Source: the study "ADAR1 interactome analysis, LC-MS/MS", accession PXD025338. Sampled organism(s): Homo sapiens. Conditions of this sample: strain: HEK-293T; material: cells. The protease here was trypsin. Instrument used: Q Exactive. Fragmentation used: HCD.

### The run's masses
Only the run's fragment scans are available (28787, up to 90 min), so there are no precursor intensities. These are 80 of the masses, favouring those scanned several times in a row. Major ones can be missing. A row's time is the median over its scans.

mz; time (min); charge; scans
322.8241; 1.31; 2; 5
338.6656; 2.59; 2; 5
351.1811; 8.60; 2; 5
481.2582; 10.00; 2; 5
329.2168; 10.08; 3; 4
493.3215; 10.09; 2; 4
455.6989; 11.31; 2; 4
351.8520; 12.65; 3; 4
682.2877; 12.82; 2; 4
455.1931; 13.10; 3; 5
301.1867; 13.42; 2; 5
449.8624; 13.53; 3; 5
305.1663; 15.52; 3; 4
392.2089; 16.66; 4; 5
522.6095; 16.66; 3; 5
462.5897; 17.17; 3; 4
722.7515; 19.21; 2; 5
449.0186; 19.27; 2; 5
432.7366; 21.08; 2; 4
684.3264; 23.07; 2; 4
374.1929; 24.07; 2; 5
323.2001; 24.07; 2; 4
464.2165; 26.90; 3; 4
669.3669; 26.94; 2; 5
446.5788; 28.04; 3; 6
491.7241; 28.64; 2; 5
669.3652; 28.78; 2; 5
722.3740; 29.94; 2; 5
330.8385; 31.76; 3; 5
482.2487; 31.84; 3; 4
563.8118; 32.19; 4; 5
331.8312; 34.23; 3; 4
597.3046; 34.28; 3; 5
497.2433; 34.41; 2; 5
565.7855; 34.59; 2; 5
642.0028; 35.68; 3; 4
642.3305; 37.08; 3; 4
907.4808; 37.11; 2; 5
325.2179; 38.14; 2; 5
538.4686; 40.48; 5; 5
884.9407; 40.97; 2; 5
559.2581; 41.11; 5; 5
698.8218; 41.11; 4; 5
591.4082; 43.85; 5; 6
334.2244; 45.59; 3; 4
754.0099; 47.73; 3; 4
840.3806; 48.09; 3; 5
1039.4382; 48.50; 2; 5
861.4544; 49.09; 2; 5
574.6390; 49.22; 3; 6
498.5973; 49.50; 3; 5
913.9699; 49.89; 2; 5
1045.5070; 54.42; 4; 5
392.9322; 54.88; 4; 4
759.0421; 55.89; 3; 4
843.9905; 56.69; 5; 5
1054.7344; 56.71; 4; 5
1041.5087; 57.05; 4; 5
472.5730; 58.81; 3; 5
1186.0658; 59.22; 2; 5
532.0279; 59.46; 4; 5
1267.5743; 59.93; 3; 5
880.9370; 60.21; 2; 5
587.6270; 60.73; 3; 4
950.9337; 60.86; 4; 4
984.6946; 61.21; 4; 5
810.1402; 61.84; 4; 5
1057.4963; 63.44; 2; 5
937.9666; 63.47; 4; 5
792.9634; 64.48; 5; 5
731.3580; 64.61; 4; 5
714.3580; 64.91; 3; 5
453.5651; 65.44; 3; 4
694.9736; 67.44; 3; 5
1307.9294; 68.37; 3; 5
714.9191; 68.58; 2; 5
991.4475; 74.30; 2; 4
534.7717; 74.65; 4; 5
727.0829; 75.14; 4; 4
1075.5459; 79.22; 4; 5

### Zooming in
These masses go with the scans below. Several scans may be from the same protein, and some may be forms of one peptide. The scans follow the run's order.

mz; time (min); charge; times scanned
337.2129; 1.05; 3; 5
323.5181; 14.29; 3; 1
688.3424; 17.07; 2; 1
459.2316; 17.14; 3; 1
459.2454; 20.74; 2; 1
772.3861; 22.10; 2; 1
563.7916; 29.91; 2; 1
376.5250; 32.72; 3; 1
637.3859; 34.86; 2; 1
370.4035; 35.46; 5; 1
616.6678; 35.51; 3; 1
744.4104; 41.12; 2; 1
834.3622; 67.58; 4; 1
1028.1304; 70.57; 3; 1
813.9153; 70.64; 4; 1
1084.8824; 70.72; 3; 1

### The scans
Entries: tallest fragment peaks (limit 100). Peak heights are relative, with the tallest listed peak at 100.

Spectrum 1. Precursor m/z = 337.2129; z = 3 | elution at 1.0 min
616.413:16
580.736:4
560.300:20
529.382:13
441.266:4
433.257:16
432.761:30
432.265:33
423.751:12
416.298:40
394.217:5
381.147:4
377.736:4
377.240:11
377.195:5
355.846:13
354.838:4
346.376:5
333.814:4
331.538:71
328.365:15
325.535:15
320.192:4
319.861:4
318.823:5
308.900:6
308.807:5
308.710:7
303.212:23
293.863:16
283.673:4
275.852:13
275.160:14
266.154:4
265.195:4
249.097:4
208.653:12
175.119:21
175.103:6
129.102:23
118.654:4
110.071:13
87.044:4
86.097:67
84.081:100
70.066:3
Candidate sequences:
* KQHSLLKR (very high, 99%)
From: Small ribosomal subunit protein uS19 (RPS15, P62841)
Peak annotations: 175.12 (y1 +R), 303.21 (y2 +K), 416.30 (y3 +L), 208.65 (y3++), 529.38 (y4 +L), 265.20 (y4++), 616.41 (y5 +S), 308.71 (y5++), 377.24 (y6++ +H), 441.27 (y7++ +Q), 394.22 (b3 +KQH), 432.27 (y7-H2O++), 432.76 (y7-NH3++), 377.20 (b3-NH3), 331.54 (parent-NH3+++), 84.08 (imm. K-NH3), 86.10 (imm. L/I), 110.07 (imm. H)

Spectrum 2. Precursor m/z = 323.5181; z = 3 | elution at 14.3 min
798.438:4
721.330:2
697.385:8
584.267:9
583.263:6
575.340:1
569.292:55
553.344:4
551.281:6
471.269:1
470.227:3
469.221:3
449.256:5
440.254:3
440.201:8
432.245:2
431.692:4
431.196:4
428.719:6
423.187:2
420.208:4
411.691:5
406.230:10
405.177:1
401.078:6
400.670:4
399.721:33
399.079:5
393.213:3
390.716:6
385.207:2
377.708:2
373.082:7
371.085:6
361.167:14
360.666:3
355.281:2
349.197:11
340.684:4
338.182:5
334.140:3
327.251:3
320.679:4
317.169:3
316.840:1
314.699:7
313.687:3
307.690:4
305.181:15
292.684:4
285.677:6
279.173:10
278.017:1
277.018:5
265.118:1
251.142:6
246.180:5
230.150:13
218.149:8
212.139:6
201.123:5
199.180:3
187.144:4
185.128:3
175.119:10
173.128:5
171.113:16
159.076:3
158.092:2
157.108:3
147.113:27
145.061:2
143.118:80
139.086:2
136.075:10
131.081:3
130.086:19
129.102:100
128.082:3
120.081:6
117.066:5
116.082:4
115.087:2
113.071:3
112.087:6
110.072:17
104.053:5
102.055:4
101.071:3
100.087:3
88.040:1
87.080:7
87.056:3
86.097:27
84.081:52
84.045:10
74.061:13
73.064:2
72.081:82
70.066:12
Candidate sequences:
* AVTKYTSAK (very high, 99%)
From: Histone H2B type 1-K (H2BC12, O60814) (or a close relative)
Peak annotations: 147.11 (y1 +K), 74.06 (y1++), 218.15 (y2 +A), 305.18 (y3 +S), 406.23 (y4 +T), 569.29 (y5 +Y), 697.39 (y6 +K), 349.20 (y6++), 798.44 (y7 +T), 399.72 (y7++), 449.26 (y8++ +V), 171.11 (b2 +AV), 129.10 (y1-H2O), 130.09 (y1-NH3), 201.12 (y2-NH3), 551.28 (y5-H2O), 340.68 (y6-NH3++), 390.72 (y7-H2O++), 440.25 (y8-H2O++), 143.12 (a2), 131.08 (int. SA-CO), 159.08 (int. SA), 212.14 (int. TK-H2O), 230.15 (int. TK), 265.12 (int. YT), 393.21 (int. TKY), 423.19 (int. YTSA), 72.08 (imm. V), 84.08 (imm. K-NH3), 136.08 (imm. Y)

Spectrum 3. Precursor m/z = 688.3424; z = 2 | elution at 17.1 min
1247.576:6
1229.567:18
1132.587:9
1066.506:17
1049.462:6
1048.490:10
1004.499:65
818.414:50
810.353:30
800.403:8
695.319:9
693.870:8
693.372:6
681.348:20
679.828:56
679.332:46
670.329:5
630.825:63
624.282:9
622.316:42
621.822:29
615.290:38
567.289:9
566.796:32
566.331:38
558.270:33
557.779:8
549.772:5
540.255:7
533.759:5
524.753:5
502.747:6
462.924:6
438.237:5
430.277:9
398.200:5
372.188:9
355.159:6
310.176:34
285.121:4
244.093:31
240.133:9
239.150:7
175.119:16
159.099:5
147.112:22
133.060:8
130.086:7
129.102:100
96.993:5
Candidate sequences:
* DQKWHDKQYK (very high, 99%)
From: Small ribosomal subunit protein uS12 (RPS23, P62266)
Peak annotations: 147.11 (y1 +K), 310.18 (y2 +Y), 438.24 (y3 +Q), 566.33 (y4 +K), 681.35 (y5 +D), 818.41 (y6 +H), 1004.50 (y7 +W), 502.75 (y7++), 1132.59 (y8 +K), 566.80 (y8++), 630.83 (y9++ +Q), 244.09 (b2 +DQ), 372.19 (b3 +K), 558.27 (b4 +W), 695.32 (b5 +H), 810.35 (b6 +D), 1066.51 (b8 +KQ), 533.76 (b8++), 1229.57 (b9 +Y), 615.29 (b9++), 129.10 (y1-H2O), 130.09 (y1-NH3), 800.40 (y6-H2O), 621.82 (y9-H2O++), 622.32 (y9-NH3++), 355.16 (b3-NH3), 540.26 (b4-H2O), 1048.49 (b8-H2O), 1049.46 (b8-NH3), 524.75 (b8-H2O++), 679.33 (parent-H2O++), 679.83 (parent-NH3++)

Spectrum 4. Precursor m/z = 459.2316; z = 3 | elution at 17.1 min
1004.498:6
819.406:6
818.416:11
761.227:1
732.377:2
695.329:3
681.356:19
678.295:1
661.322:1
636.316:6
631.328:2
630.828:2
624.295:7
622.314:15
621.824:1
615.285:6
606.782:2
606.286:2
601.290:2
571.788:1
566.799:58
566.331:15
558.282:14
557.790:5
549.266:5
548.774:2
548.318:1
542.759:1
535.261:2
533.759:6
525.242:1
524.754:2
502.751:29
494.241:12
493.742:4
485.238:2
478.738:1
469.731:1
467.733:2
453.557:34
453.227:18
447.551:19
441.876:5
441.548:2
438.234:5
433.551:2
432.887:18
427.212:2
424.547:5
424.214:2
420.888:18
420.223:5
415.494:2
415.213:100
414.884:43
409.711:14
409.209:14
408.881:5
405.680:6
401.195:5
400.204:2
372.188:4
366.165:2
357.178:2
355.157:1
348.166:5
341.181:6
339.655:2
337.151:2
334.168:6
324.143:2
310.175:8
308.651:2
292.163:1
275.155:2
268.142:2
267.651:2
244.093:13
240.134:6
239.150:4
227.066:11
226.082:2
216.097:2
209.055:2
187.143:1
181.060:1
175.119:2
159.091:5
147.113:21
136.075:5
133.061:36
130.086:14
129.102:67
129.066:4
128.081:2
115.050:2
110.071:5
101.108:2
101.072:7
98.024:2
The same neutral mass as scan 3, in a different charge state and at about the same time. Shared peaks include that scan's y3, y4, y5, y6, y7, y7++, y8++ and y9++.
Candidate sequences:
* DQKWHDKQYK (very high, 99%)
From: Small ribosomal subunit protein uS12 (RPS23, P62266)
Peak annotations: 147.11 (y1 +K), 310.18 (y2 +Y), 438.23 (y3 +Q), 566.33 (y4 +K), 681.36 (y5 +D), 341.18 (y5++), 818.42 (y6 +H), 409.71 (y6++), 1004.50 (y7 +W), 502.75 (y7++), 566.80 (y8++ +K), 630.83 (y9++ +Q), 420.89 (y9+++), 244.09 (b2 +DQ), 372.19 (b3 +K), 695.33 (b5 +WH), 348.17 (b5++), 405.68 (b6++ +D), 469.73 (b7++ +K), 533.76 (b8++ +Q), 615.29 (b9++ +Y), 129.10 (y1-H2O), 130.09 (y1-NH3), 292.16 (y2-H2O), 420.22 (y3-H2O), 548.32 (y4-H2O), 275.16 (y4-NH3++), 401.20 (y6-NH3++), 493.74 (y7-H2O++), 494.24 (y7-NH3++), 557.79 (y8-H2O++), 558.28 (y8-NH3++), 621.82 (y9-H2O++), 622.31 (y9-NH3++), 226.08 (b2-H2O), 227.07 (b2-NH3), 678.30 (b5-NH3), 339.66 (b5-NH3++), 524.75 (b8-H2O++), 525.24 (b8-NH3++), 606.29 (b9-H2O++), 216.10 (a2), 453.23 (parent-H2O+++), 453.56 (parent-NH3+++), 324.14 (int. WH), 101.07 (imm. Q), 101.11 (imm. K), 110.07 (imm. H), 136.08 (imm. Y), 159.09 (imm. W), 606.78 (b9-H2O++ isotope), 631.33 (y9++ isotope)

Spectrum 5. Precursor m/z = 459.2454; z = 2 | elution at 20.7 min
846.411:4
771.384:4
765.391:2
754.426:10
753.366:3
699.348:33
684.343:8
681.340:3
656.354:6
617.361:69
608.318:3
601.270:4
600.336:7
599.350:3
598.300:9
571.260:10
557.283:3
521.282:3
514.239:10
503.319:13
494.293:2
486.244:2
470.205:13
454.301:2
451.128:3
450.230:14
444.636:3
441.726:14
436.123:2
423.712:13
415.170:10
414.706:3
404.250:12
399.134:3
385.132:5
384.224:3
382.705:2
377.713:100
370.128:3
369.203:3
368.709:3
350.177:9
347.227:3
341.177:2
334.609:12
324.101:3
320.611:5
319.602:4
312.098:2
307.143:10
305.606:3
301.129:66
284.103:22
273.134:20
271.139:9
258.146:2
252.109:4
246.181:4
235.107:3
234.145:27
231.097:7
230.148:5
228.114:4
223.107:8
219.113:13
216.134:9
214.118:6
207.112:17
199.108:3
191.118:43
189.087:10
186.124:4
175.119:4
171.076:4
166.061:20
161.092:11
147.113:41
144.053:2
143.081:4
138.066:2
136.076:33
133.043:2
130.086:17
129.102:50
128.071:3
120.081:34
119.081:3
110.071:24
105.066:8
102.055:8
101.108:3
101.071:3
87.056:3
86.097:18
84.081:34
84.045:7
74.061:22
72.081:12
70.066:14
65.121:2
Candidate sequences:
* YHNVGLSK (very high, 99%)
From: Heterogeneous nuclear ribonucleoprotein D0 (HNRNPD, Q14103)
Peak annotations: 147.11 (y1 +K), 234.15 (y2 +S), 347.23 (y3 +L), 404.25 (y4 +G), 503.32 (y5 +V), 617.36 (y6 +N), 754.43 (y7 +H), 377.71 (y7++), 301.13 (b2 +YH), 415.17 (b3 +N), 514.24 (b4 +V), 571.26 (b5 +G), 684.34 (b6 +L), 771.38 (b7 +S), 129.10 (y1-H2O), 130.09 (y1-NH3), 216.13 (y2-H2O), 599.35 (y6-H2O), 600.34 (y6-NH3), 368.71 (y7-H2O++), 369.20 (y7-NH3++), 753.37 (b7-H2O), 273.13 (a2), 486.24 (a4), 656.35 (a6), 186.12 (int. NV-CO), 214.12 (int. NV), 252.11 (int. HN), 258.15 (int. GLS), 271.14 (int. NVG), 384.22 (int. NVGL), 72.08 (imm. V), 84.08 (imm. K-NH3), 86.10 (imm. L/I), 87.06 (imm. N), 101.11 (imm. K), 110.07 (imm. H), 136.08 (imm. Y)
Probable second peptide in the scan: AFTKYC(+57.02)K/2 at m/z 459.23, with 219.11 (b2), 307.14 (y2), 470.21 (y3), 598.30 (y4), 699.35 (y5), 846.41 (y6)

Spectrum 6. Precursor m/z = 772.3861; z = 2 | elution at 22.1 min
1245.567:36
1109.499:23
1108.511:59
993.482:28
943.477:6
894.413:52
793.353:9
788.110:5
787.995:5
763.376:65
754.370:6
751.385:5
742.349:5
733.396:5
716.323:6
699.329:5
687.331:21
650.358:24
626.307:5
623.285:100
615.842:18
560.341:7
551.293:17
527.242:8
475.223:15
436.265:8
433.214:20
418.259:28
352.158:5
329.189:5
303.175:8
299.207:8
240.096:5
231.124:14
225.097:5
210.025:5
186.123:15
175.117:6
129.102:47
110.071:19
Candidate sequences:
* LGKHDVTC(+57.02)TVSGGGR (very high, 99%)
From: Small ribosomal subunit protein uS9m (MRPS9, P82933)
Peak annotations: 175.12 (y1 +R), 433.21 (y5), 793.35 (y8 +C(+57.02)TV), 894.41 (y9 +T), 993.48 (y10 +V), 1108.51 (y11 +D), 1245.57 (y12 +H), 623.29 (y12++), 687.33 (y13++ +K), 299.21 (b3 +LGK), 436.27 (b4 +H), 551.29 (b5 +D), 650.36 (b6 +V), 418.26 (b4-H2O), 733.40 (b7-H2O), 763.38 (parent-H2O++), 186.12 (int. GK), 352.16 (int. HDV), 110.07 (imm. H)

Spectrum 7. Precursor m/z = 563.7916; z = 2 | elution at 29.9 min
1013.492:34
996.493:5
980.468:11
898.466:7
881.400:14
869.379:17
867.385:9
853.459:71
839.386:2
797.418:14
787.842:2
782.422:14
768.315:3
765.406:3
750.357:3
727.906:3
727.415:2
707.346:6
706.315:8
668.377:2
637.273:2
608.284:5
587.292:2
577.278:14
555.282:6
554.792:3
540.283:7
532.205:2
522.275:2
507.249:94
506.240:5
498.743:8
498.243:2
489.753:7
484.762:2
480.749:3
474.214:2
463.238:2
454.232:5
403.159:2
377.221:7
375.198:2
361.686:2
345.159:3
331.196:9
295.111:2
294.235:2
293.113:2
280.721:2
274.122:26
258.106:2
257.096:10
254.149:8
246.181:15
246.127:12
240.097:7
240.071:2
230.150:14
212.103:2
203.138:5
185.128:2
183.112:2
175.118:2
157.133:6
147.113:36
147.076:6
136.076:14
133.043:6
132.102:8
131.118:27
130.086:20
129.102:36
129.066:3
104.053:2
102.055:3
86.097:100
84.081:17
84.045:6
Candidate sequences:
* IC(+57.02)ANKYMVK (very high, 99%)
From: Large ribosomal subunit protein uL16 (RPL10, P27635) (or a close relative)
Peak annotations: 147.11 (y1 +K), 246.18 (y2 +V), 377.22 (y3 +M), 540.28 (y4 +Y), 668.38 (y5 +K), 782.42 (y6 +N), 853.46 (y7 +A), 1013.49 (y8 +C(+57.02)), 507.25 (y8++), 274.12 (b2 +IC(+57.02)), 345.16 (b3 +A), 587.29 (b5 +NK), 750.36 (b6 +Y), 881.40 (b7 +M), 980.47 (b8 +V), 129.10 (y1-H2O), 130.09 (y1-NH3), 522.28 (y4-H2O), 246.13 (a2), 555.28 (parent-NH3++), 295.11 (int. YM), 474.21 (int. C(+57.02)ANK), 84.08 (imm. K-NH3), 86.10 (imm. L/I), 104.05 (imm. M), 133.04 (imm. C(cam)), 136.08 (imm. Y)

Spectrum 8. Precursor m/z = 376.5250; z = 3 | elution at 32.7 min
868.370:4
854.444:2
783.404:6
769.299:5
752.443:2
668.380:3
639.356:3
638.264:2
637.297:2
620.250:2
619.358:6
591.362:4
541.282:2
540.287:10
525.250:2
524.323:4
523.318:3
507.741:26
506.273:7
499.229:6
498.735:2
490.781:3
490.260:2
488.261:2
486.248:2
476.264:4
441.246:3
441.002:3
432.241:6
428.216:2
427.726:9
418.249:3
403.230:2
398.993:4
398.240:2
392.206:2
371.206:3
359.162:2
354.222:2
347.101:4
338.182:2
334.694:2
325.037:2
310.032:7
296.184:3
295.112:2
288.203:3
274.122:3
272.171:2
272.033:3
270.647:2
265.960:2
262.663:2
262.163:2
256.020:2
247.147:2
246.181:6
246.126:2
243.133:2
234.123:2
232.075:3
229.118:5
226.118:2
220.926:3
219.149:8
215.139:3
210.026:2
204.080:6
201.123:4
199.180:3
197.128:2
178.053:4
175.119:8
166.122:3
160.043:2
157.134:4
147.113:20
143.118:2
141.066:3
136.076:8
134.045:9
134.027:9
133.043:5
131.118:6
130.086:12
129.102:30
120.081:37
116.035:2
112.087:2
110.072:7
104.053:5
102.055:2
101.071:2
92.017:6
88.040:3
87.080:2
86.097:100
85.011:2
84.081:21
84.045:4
Against scan 7, this peptide measures about 0.98 Da heavier. Recurring here: scan 7's b2, y1, y2, y4 and y5. Moved by the same mass, divided by the ion's charge: scan 7's y6 to 783.40, y7 to 854.44, y8++ to 507.74.
Candidate sequences:
* IC(+57.02)AN(+0.98)KYMVK (very high, 99%)
From: Large ribosomal subunit protein uL16 (RPL10, P27635) (or a close relative)
Peak annotations: 147.11 (y1 +K), 246.18 (y2 +V), 540.29 (y4 +YM), 270.65 (y4++), 668.38 (y5 +K), 334.69 (y5++), 783.40 (y6 +N(+0.98)), 392.21 (y6++), 854.44 (y7 +A), 427.73 (y7++), 507.74 (y8++ +C(+57.02)), 274.12 (b2 +IC(+57.02)), 129.10 (y1-H2O), 130.09 (y1-NH3), 499.23 (y8-NH3++), 246.13 (a2), 347.10 (int. C(+57.02)AN(+0.98)), 84.08 (imm. K-NH3), 86.10 (imm. L/I), 104.05 (imm. M), 133.04 (imm. C(cam)), 136.08 (imm. Y)

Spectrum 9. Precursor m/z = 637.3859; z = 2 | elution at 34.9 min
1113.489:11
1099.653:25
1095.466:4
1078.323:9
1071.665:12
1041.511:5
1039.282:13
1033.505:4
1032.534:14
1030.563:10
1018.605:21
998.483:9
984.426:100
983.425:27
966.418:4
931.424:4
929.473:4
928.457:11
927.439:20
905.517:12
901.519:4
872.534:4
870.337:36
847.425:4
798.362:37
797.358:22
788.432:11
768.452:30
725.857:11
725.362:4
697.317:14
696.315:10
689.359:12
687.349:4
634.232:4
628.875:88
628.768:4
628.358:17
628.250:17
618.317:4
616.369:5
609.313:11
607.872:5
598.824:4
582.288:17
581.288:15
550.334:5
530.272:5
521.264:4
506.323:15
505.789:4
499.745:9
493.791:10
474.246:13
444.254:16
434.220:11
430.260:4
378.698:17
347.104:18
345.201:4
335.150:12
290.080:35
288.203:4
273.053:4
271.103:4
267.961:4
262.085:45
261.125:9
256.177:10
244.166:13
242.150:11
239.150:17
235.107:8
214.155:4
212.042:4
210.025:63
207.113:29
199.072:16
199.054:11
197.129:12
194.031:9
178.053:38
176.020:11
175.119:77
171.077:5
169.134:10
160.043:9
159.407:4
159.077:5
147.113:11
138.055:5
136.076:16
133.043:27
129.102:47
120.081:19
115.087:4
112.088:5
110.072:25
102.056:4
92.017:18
Candidate sequences:
* VRLHPFHVIR (very high, 98%)
From: Large ribosomal subunit protein uL16 (RPL10, P27635) (or a close relative)
Peak annotations: 175.12 (y1 +R), 288.20 (y2 +I), 768.45 (y6), 905.52 (y7 +H), 1018.61 (y8 +L), 256.18 (b2 +VR), 506.32 (b4 +LH), 444.25 (b7++ +PFH), 493.79 (b8++ +V), 1099.65 (b9 +I), 550.33 (b9++), 239.15 (b2-NH3), 1071.67 (a9), 628.88 (parent-NH3++), 110.07 (imm. H), 112.09 (imm. R-NH3), 120.08 (imm. F)

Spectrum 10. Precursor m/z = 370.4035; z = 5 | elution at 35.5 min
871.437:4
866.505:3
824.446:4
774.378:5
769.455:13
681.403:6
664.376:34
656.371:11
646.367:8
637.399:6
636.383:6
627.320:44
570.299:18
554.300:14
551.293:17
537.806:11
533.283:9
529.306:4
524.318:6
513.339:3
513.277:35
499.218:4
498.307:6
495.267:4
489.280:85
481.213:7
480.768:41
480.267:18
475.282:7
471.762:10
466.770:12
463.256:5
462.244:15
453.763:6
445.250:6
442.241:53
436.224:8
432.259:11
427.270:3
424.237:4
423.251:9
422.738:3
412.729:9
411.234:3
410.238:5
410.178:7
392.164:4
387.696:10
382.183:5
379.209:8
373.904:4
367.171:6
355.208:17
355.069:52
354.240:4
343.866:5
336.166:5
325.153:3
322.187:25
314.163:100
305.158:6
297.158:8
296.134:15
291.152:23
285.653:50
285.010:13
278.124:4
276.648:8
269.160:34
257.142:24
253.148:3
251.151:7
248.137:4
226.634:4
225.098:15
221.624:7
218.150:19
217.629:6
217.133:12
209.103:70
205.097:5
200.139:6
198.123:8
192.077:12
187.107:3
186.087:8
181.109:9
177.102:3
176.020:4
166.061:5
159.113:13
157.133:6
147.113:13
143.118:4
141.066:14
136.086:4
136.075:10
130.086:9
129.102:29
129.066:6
Candidate sequences:
* AHLGTALKANPFGGASHAK (very high, 99%)
From: Small ribosomal subunit protein uS12 (RPS23, P62266)
Peak annotations: 147.11 (y1 +K), 218.15 (y2 +A), 355.21 (y3 +H), 442.24 (y4 +S), 221.62 (y4++), 513.28 (y5 +A), 257.14 (y5++), 570.30 (y6 +G), 285.65 (y6++), 627.32 (y7 +G), 314.16 (y7++), 387.70 (y8++ +F), 871.44 (y9 +P), 436.22 (y9++), 291.15 (y9+++), 209.10 (b2 +AH), 322.19 (b3 +L), 379.21 (b4 +G), 551.29 (b6 +TA), 664.38 (b7 +L), 432.26 (b9++ +KA), 489.28 (b10++ +N), 537.81 (b11++ +P), 129.10 (y1-H2O), 130.09 (y1-NH3), 200.14 (y2-H2O), 495.27 (y5-H2O), 248.14 (y5-H2O++), 276.65 (y6-H2O++), 305.16 (y7-H2O++), 462.24 (b5-H2O), 533.28 (b6-H2O), 646.37 (b7-H2O), 423.25 (b9-H2O++), 480.77 (b10-NH3++), 181.11 (a2), 636.38 (a7), 129.07 (int. GA), 177.10 (int. FG-CO), 186.09 (int. AN), 205.10 (int. FG), 225.10 (int. SH), 251.15 (int. HL), 278.12 (int. ASH-H2O), 296.13 (int. ASH), 367.17 (int. ASHA), 411.23 (int. KANP)

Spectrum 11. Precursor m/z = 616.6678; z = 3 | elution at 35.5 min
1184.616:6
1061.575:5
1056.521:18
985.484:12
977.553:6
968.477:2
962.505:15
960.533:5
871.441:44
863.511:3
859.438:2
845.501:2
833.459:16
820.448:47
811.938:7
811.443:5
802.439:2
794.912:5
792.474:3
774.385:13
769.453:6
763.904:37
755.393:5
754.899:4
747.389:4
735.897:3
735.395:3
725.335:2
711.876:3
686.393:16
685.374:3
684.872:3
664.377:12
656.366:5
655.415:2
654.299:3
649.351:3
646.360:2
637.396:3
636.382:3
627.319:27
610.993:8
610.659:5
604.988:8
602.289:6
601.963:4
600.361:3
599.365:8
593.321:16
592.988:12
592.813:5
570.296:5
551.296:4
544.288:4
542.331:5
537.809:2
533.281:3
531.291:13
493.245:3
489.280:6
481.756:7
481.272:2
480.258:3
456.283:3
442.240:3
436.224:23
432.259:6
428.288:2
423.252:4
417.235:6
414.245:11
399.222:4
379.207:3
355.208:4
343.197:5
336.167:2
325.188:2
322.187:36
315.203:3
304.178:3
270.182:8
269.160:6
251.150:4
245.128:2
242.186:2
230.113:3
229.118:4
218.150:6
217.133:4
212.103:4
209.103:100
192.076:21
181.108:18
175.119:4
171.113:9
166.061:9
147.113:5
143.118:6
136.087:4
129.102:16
Same neutral mass as scan 10, at another charge and at about the same time. Recurring here: scan 10's y1, y2, y3, y4, y6, y7, y9 and y9++.
Candidate sequences:
* AHLGTALKANPFGGASHAK (very high, 99%)
From: Small ribosomal subunit protein uS12 (RPS23, P62266)
Peak annotations: 147.11 (y1 +K), 218.15 (y2 +A), 355.21 (y3 +H), 442.24 (y4 +S), 570.30 (y6 +GA), 627.32 (y7 +G), 774.39 (y8 +F), 871.44 (y9 +P), 436.22 (y9++), 985.48 (y10 +N), 493.25 (y10++), 1056.52 (y11 +A), 1184.62 (y12 +K), 592.81 (y12++), 649.35 (y13++ +L), 684.87 (y14++ +A), 735.40 (y15++ +T), 763.90 (y16++ +G), 820.45 (y17++ +L), 592.99 (y18+++ +H), 209.10 (b2 +AH), 322.19 (b3 +L), 379.21 (b4 +G), 480.26 (b5 +T), 551.30 (b6 +A), 664.38 (b7 +L), 792.47 (b8 +K), 863.51 (b9 +A), 432.26 (b9++), 977.55 (b10 +N), 489.28 (b10++), 537.81 (b11++ +P), 747.39 (b16++), 129.10 (y1-H2O), 754.90 (y16-H2O++), 755.39 (y16-NH3++), 811.44 (y17-H2O++), 811.94 (y17-NH3++), 304.18 (b3-H2O), 533.28 (b6-H2O), 646.36 (b7-H2O), 845.50 (b9-H2O), 423.25 (b9-H2O++), 960.53 (b10-NH3), 181.11 (a2), 636.38 (a7), 610.66 (parent-H2O+++), 610.99 (parent-NH3+++), 143.12 (int. LG-CO), 171.11 (int. LG), 212.10 (int. NP), 217.13 (int. PF-CO), 230.11 (int. GTA), 242.19 (int. LK), 245.13 (int. PF), 251.15 (int. HL), 343.20 (int. LGTA), 593.32 (y18+++ isotope), 685.37 (y14++ isotope), 735.90 (y15++ isotope)

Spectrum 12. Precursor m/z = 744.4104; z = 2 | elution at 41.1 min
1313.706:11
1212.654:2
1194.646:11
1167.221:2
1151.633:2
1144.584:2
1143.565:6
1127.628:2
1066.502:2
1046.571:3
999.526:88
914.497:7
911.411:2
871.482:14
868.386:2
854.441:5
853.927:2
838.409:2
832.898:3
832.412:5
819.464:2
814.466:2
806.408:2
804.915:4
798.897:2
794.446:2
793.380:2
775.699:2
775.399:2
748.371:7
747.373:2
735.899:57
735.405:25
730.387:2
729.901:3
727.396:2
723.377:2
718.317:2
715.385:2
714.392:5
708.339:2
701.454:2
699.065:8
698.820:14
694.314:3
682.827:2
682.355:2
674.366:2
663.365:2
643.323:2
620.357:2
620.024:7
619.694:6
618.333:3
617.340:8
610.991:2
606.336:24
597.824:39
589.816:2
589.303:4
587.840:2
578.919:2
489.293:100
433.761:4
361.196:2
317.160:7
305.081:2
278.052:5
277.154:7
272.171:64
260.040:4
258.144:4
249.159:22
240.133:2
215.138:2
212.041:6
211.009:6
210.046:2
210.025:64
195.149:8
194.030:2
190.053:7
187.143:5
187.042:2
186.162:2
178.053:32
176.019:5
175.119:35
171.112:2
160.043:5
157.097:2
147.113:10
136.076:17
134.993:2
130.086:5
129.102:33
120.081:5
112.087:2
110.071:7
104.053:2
Candidate sequences:
* YIPSRGPLDKWR (very high, 99%)
From: Large ribosomal subunit protein uL16 (RPL10, P27635)
Peak annotations: 175.12 (y1 +R), 361.20 (y2 +W), 489.29 (y3 +K), 814.47 (y6 +PLD), 871.48 (y7 +G), 606.34 (y10++ +PSR), 277.15 (b2 +YI), 617.34 (b5 +PSR), 674.37 (b6 +G), 999.53 (b9 +PLD), 1127.63 (b10 +K), 1313.71 (b11 +W), 854.44 (y7-NH3), 1194.65 (y10-NH3), 597.82 (y10-NH3++), 249.16 (a2), 735.41 (parent-H2O++), 735.90 (parent-NH3++), 112.09 (imm. R-NH3), 136.08 (imm. Y)

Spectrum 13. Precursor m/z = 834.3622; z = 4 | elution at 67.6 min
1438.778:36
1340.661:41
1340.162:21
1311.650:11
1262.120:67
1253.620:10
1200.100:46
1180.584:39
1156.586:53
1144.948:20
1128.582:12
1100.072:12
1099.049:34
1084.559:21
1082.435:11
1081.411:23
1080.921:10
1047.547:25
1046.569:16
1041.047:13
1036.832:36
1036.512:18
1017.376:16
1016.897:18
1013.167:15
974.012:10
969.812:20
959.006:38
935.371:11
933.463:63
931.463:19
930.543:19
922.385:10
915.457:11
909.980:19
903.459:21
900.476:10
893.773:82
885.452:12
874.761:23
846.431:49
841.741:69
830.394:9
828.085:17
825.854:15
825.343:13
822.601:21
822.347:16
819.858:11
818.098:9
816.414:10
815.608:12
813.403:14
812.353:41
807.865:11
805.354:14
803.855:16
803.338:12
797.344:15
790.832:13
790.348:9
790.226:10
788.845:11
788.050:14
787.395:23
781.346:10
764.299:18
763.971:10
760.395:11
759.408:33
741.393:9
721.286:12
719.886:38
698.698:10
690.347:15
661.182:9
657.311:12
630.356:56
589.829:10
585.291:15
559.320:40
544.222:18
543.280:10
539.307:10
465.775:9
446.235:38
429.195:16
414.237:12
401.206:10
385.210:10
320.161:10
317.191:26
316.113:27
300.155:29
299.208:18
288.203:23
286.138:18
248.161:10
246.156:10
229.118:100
Candidate sequences:
* AKVDEFPLC(+57.02)GHMVSDEYEQLSSEALEAAR and an iron(III) ion in place of three protons (+52.911 Da), position not fixed by the fragments (high, 90%)
From: Large ribosomal subunit protein uL16 (RPL10, P27635)
Peak annotations: 246.16 (y2 +AR), 317.19 (y3 +A), 446.24 (y4 +E), 559.32 (y5 +L), 630.36 (y6 +A), 759.41 (y7 +E), 846.43 (y8 +S), 933.46 (y9 +S), 299.21 (b3 +AKV), 414.24 (b4 +D), 543.28 (b5 +E), 690.35 (b6 +F), 787.40 (b7 +P), 900.48 (b8 +L), 1080.92 (b18++), 1144.95 (b19++ +Q), 741.39 (y7-H2O), 915.46 (y9-H2O), 1156.59 (y11-H2O), 385.21 (int. ALEA), 401.21 (int. SEAL)

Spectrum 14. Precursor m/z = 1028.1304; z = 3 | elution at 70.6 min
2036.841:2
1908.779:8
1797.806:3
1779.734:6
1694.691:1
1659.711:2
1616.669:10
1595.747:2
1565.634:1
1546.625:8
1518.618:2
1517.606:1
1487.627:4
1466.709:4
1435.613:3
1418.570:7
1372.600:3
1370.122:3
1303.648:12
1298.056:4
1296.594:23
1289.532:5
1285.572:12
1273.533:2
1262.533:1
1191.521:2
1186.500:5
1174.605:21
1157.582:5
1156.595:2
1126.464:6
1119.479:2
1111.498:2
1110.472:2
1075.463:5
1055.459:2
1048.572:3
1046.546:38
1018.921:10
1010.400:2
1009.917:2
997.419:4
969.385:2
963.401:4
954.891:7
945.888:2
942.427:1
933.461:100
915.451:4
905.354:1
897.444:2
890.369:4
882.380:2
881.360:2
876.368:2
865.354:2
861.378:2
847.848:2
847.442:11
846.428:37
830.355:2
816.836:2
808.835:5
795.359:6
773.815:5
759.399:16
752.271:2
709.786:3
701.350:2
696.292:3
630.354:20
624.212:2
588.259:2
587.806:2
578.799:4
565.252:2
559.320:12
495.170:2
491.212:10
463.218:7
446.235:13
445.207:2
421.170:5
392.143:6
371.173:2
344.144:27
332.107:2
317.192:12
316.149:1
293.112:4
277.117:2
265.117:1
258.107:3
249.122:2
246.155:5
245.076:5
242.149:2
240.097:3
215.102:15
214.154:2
Against scan 13, this peptide measures about 252.05 Da lighter. Shared peaks include that scan's y2, y3, y4, y5, y6, y7, y8 and y9. Shifted by that mass, divided by the ion's charge: that scan's b18++ to 954.89 (b16++ here), b19++ to 1018.92 (b17++ here).
Candidate sequences:
* VDEFPLC(+57.02)GHMVSDEYEQLSSEALEAAR (very high, 99%)
From: Large ribosomal subunit protein uL16 (RPL10, P27635)
Peak annotations: 246.16 (y2 +AR), 317.19 (y3 +A), 446.24 (y4 +E), 559.32 (y5 +L), 630.35 (y6 +A), 759.40 (y7 +E), 846.43 (y8 +S), 933.46 (y9 +S), 1046.55 (y10 +L), 1174.61 (y11 +Q), 587.81 (y11++), 1303.65 (y12 +E), 1466.71 (y13 +Y), 1595.75 (y14 +E), 1797.81 (y16 +SD), 1111.50 (y20++), 1191.52 (y21++ +C(+57.02)), 1296.59 (y23++ +PL), 1370.12 (y24++ +F), 215.10 (b2 +VD), 344.14 (b3 +E), 491.21 (b4 +F), 588.26 (b5 +P), 701.35 (b6 +L), 861.38 (b7 +C(+57.02)), 1055.46 (b9 +GH), 1186.50 (b10 +M), 1285.57 (b11 +V), 1372.60 (b12 +S), 1487.63 (b13 +D), 1616.67 (b14 +E), 808.84 (b14++), 1779.73 (b15 +Y), 890.37 (b15++), 1908.78 (b16 +E), 954.89 (b16++), 2036.84 (b17 +Q), 1018.92 (b17++), 1075.46 (b18++ +L), 1262.53 (b22++), 915.45 (y9-H2O), 1156.60 (y11-H2O), 1157.58 (y11-NH3), 578.80 (y11-H2O++), 881.36 (b15-H2O++), 945.89 (b16-H2O++), 1009.92 (b17-H2O++), 1010.40 (b17-NH3++), 1110.47 (b19-NH3++), 316.15 (a3), 463.22 (a4), 214.15 (int. QL-CO), 240.10 (int. EQ-H2O), 242.15 (int. QL), 245.08 (int. DE), 249.12 (int. EF-CO), 258.11 (int. EQ), 265.12 (int. EY-CO), 277.12 (int. EF), 293.11 (int. EY), 332.11 (int. SDE), 371.17 (int. PLC(+57.02)), 392.14 (int. DEF), 421.17 (int. YEQ), 495.17 (int. SDEY), 565.25 (int. PLC(+57.02)GH), 696.29 (int. PLC(+57.02)GHM)

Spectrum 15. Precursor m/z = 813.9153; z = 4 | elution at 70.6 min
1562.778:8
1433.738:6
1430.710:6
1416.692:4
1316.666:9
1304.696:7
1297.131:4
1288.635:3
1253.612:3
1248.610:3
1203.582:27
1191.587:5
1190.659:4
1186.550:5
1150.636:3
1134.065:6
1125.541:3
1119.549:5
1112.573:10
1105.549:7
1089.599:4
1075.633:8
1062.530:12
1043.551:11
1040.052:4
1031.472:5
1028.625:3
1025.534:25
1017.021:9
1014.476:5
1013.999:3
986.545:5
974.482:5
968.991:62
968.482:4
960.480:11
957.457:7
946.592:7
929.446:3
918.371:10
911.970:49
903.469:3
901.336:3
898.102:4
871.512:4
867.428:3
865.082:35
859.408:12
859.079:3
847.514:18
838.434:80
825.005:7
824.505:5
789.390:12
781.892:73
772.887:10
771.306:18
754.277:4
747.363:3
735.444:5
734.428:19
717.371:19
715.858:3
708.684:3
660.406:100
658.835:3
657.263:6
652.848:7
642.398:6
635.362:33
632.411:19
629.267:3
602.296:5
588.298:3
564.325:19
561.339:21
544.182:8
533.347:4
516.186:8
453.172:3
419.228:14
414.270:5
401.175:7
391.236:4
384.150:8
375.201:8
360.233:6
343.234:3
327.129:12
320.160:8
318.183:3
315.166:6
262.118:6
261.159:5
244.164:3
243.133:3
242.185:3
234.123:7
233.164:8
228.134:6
Candidate sequences:
* KITAFVPNDGC(+57.02)LNFIEENDEVLVAGFGRK (very high, 99%)
From: Small ribosomal subunit protein uS12 (RPS23, P62266)
Peak annotations: 360.23 (y3 +GRK), 564.33 (y5 +GF), 635.36 (y6 +A), 318.18 (y6++), 734.43 (y7 +V), 847.51 (y8 +L), 946.59 (y9 +V), 1075.63 (y10 +E), 1190.66 (y11 +D), 1304.70 (y12 +N), 652.85 (y12++), 1433.74 (y13 +E), 717.37 (y13++), 1562.78 (y14 +E), 781.89 (y14++), 838.43 (y15++ +I), 911.97 (y16++ +F), 968.99 (y17++ +N), 1025.53 (y18++ +L), 1105.55 (y19++ +C(+57.02)), 1134.07 (y20++ +G), 1191.59 (y21++ +D), 1248.61 (y22++ +N), 1297.13 (y23++ +P), 865.08 (y23+++), 898.10 (y24+++ +V), 242.19 (b2 +KI), 343.23 (b3 +T), 414.27 (b4 +A), 561.34 (b5 +F), 660.41 (b6 +V), 871.51 (b8 +PN), 1043.55 (b10 +DG), 1203.58 (b11 +C(+57.02)), 602.30 (b11++), 1316.67 (b12 +L), 658.84 (b12++), 1430.71 (b13 +N), 715.86 (b13++), 789.39 (b14++ +F), 772.89 (y14-H2O++), 960.48 (y17-NH3++), 1017.02 (y18-NH3++), 1125.54 (y20-NH3++), 642.40 (b6-H2O), 1186.55 (b11-NH3), 533.35 (a5), 632.41 (a6), 228.13 (int. LN), 233.16 (int. FI-CO), 234.12 (int. NF-CO), 243.13 (int. IE), 261.16 (int. FI), 262.12 (int. NF), 320.16 (int. TAF), 327.13 (int. PND), 375.20 (int. LNF), 384.15 (int. PNDG), 419.23 (int. TAFV), 544.18 (int. PNDGC(+57.02)), 657.26 (int. PNDGC(+57.02)L)

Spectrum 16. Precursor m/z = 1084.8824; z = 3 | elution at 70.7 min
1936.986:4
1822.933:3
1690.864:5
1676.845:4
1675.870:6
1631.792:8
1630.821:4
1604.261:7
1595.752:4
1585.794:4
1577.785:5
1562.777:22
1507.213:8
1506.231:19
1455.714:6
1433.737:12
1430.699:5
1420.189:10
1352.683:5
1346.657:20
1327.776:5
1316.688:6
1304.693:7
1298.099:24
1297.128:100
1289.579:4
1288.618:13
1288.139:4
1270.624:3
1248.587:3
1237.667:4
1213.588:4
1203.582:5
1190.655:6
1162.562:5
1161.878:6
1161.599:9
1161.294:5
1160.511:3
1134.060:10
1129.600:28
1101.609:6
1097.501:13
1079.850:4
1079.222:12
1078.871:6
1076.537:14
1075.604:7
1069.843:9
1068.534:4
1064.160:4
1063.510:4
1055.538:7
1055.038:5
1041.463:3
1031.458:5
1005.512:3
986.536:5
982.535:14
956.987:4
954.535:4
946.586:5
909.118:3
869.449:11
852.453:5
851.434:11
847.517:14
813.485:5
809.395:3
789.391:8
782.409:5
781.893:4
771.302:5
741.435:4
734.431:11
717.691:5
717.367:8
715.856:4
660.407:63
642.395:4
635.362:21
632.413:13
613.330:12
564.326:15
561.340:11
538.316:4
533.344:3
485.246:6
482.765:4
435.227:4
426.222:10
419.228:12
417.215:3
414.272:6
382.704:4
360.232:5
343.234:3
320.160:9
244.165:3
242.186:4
Same neutral mass as scan 15, at another charge and at about the same time. Shared peaks include scan 15's y12, y13, y13++, y14, y14++, y20++, y22++ and y23++.
Candidate sequences:
* KITAFVPNDGC(+57.02)LNFIEENDEVLVAGFGRK (very high, 99%)
From: Small ribosomal subunit protein uS12 (RPS23, P62266)
Peak annotations: 360.23 (y3 +GRK), 564.33 (y5 +GF), 635.36 (y6 +A), 734.43 (y7 +V), 847.52 (y8 +L), 946.59 (y9 +V), 538.32 (y10++ +E), 1190.66 (y11 +D), 1304.69 (y12 +N), 1433.74 (y13 +E), 717.37 (y13++), 1562.78 (y14 +E), 781.89 (y14++), 1675.87 (y15 +I), 1822.93 (y16 +F), 1936.99 (y17 +N), 1134.06 (y20++ +GC(+57.02)L), 1248.59 (y22++ +ND), 1297.13 (y23++ +P), 1346.66 (y24++ +V), 1420.19 (y25++ +F), 1455.71 (y26++ +A), 1506.23 (y27++ +T), 242.19 (b2 +KI), 343.23 (b3 +T), 414.27 (b4 +A), 561.34 (b5 +F), 660.41 (b6 +V), 986.54 (b9 +PND), 1203.58 (b11 +GC(+57.02)), 1430.70 (b13 +LN), 715.86 (b13++), 1577.79 (b14 +F), 789.39 (b14++), 1690.86 (b15 +I), 1288.62 (y23-NH3++), 642.40 (b6-H2O), 533.34 (a5), 632.41 (a6), 1078.87 (parent-H2O+++), 1079.22 (parent-NH3+++), 320.16 (int. TAF), 419.23 (int. TAFV)

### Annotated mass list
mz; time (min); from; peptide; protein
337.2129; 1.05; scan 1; KQHSLLKR; RPS15
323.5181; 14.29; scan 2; AVTKYTSAK; H2BC12 (or a close relative)
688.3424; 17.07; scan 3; DQKWHDKQYK; RPS23
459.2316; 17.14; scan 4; DQKWHDKQYK; RPS23
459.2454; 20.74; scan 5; YHNVGLSK; HNRNPD
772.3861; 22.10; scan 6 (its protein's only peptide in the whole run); LGKHDVTC(+57.02)TVSGGGR; MRPS9 (rests on one peptide)
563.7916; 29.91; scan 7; IC(+57.02)ANKYMVK; RPL10 (or a close relative)
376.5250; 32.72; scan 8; IC(+57.02)AN(+0.98)KYMVK; RPL10 (or a close relative)
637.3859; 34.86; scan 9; VRLHPFHVIR; RPL10 (or a close relative)
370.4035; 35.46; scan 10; AHLGTALKANPFGGASHAK; RPS23
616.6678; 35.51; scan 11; AHLGTALKANPFGGASHAK; RPS23
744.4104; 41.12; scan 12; YIPSRGPLDKWR; RPL10
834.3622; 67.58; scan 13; AKVDEFPLC(+57.02)GHMVSDEYEQLSSEALEAAR + an iron(III) ion in place of three protons (+52.911 Da) (site open); RPL10
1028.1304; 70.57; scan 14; VDEFPLC(+57.02)GHMVSDEYEQLSSEALEAAR; RPL10
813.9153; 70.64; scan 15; KITAFVPNDGC(+57.02)LNFIEENDEVLVAGFGRK; RPS23
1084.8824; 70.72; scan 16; KITAFVPNDGC(+57.02)LNFIEENDEVLVAGFGRK; RPS23

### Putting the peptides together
- Scans 3, 4, 10, 11, 15 and 16: 3 peptides of Small ribosomal subunit protein uS12 (RPS23, P62266). These scans cover residues 19-28, 30-48 and 80-108 of its 143 residues.
- Scans 7, 8, 9, 12, 13 and 14: 5 peptides of Large ribosomal subunit protein uL16 (RPL10, P27635). These scans cover residues 41-78, 89-98 and 199-210 of its 214 residues. 2 of the peptides could also come from a close relative.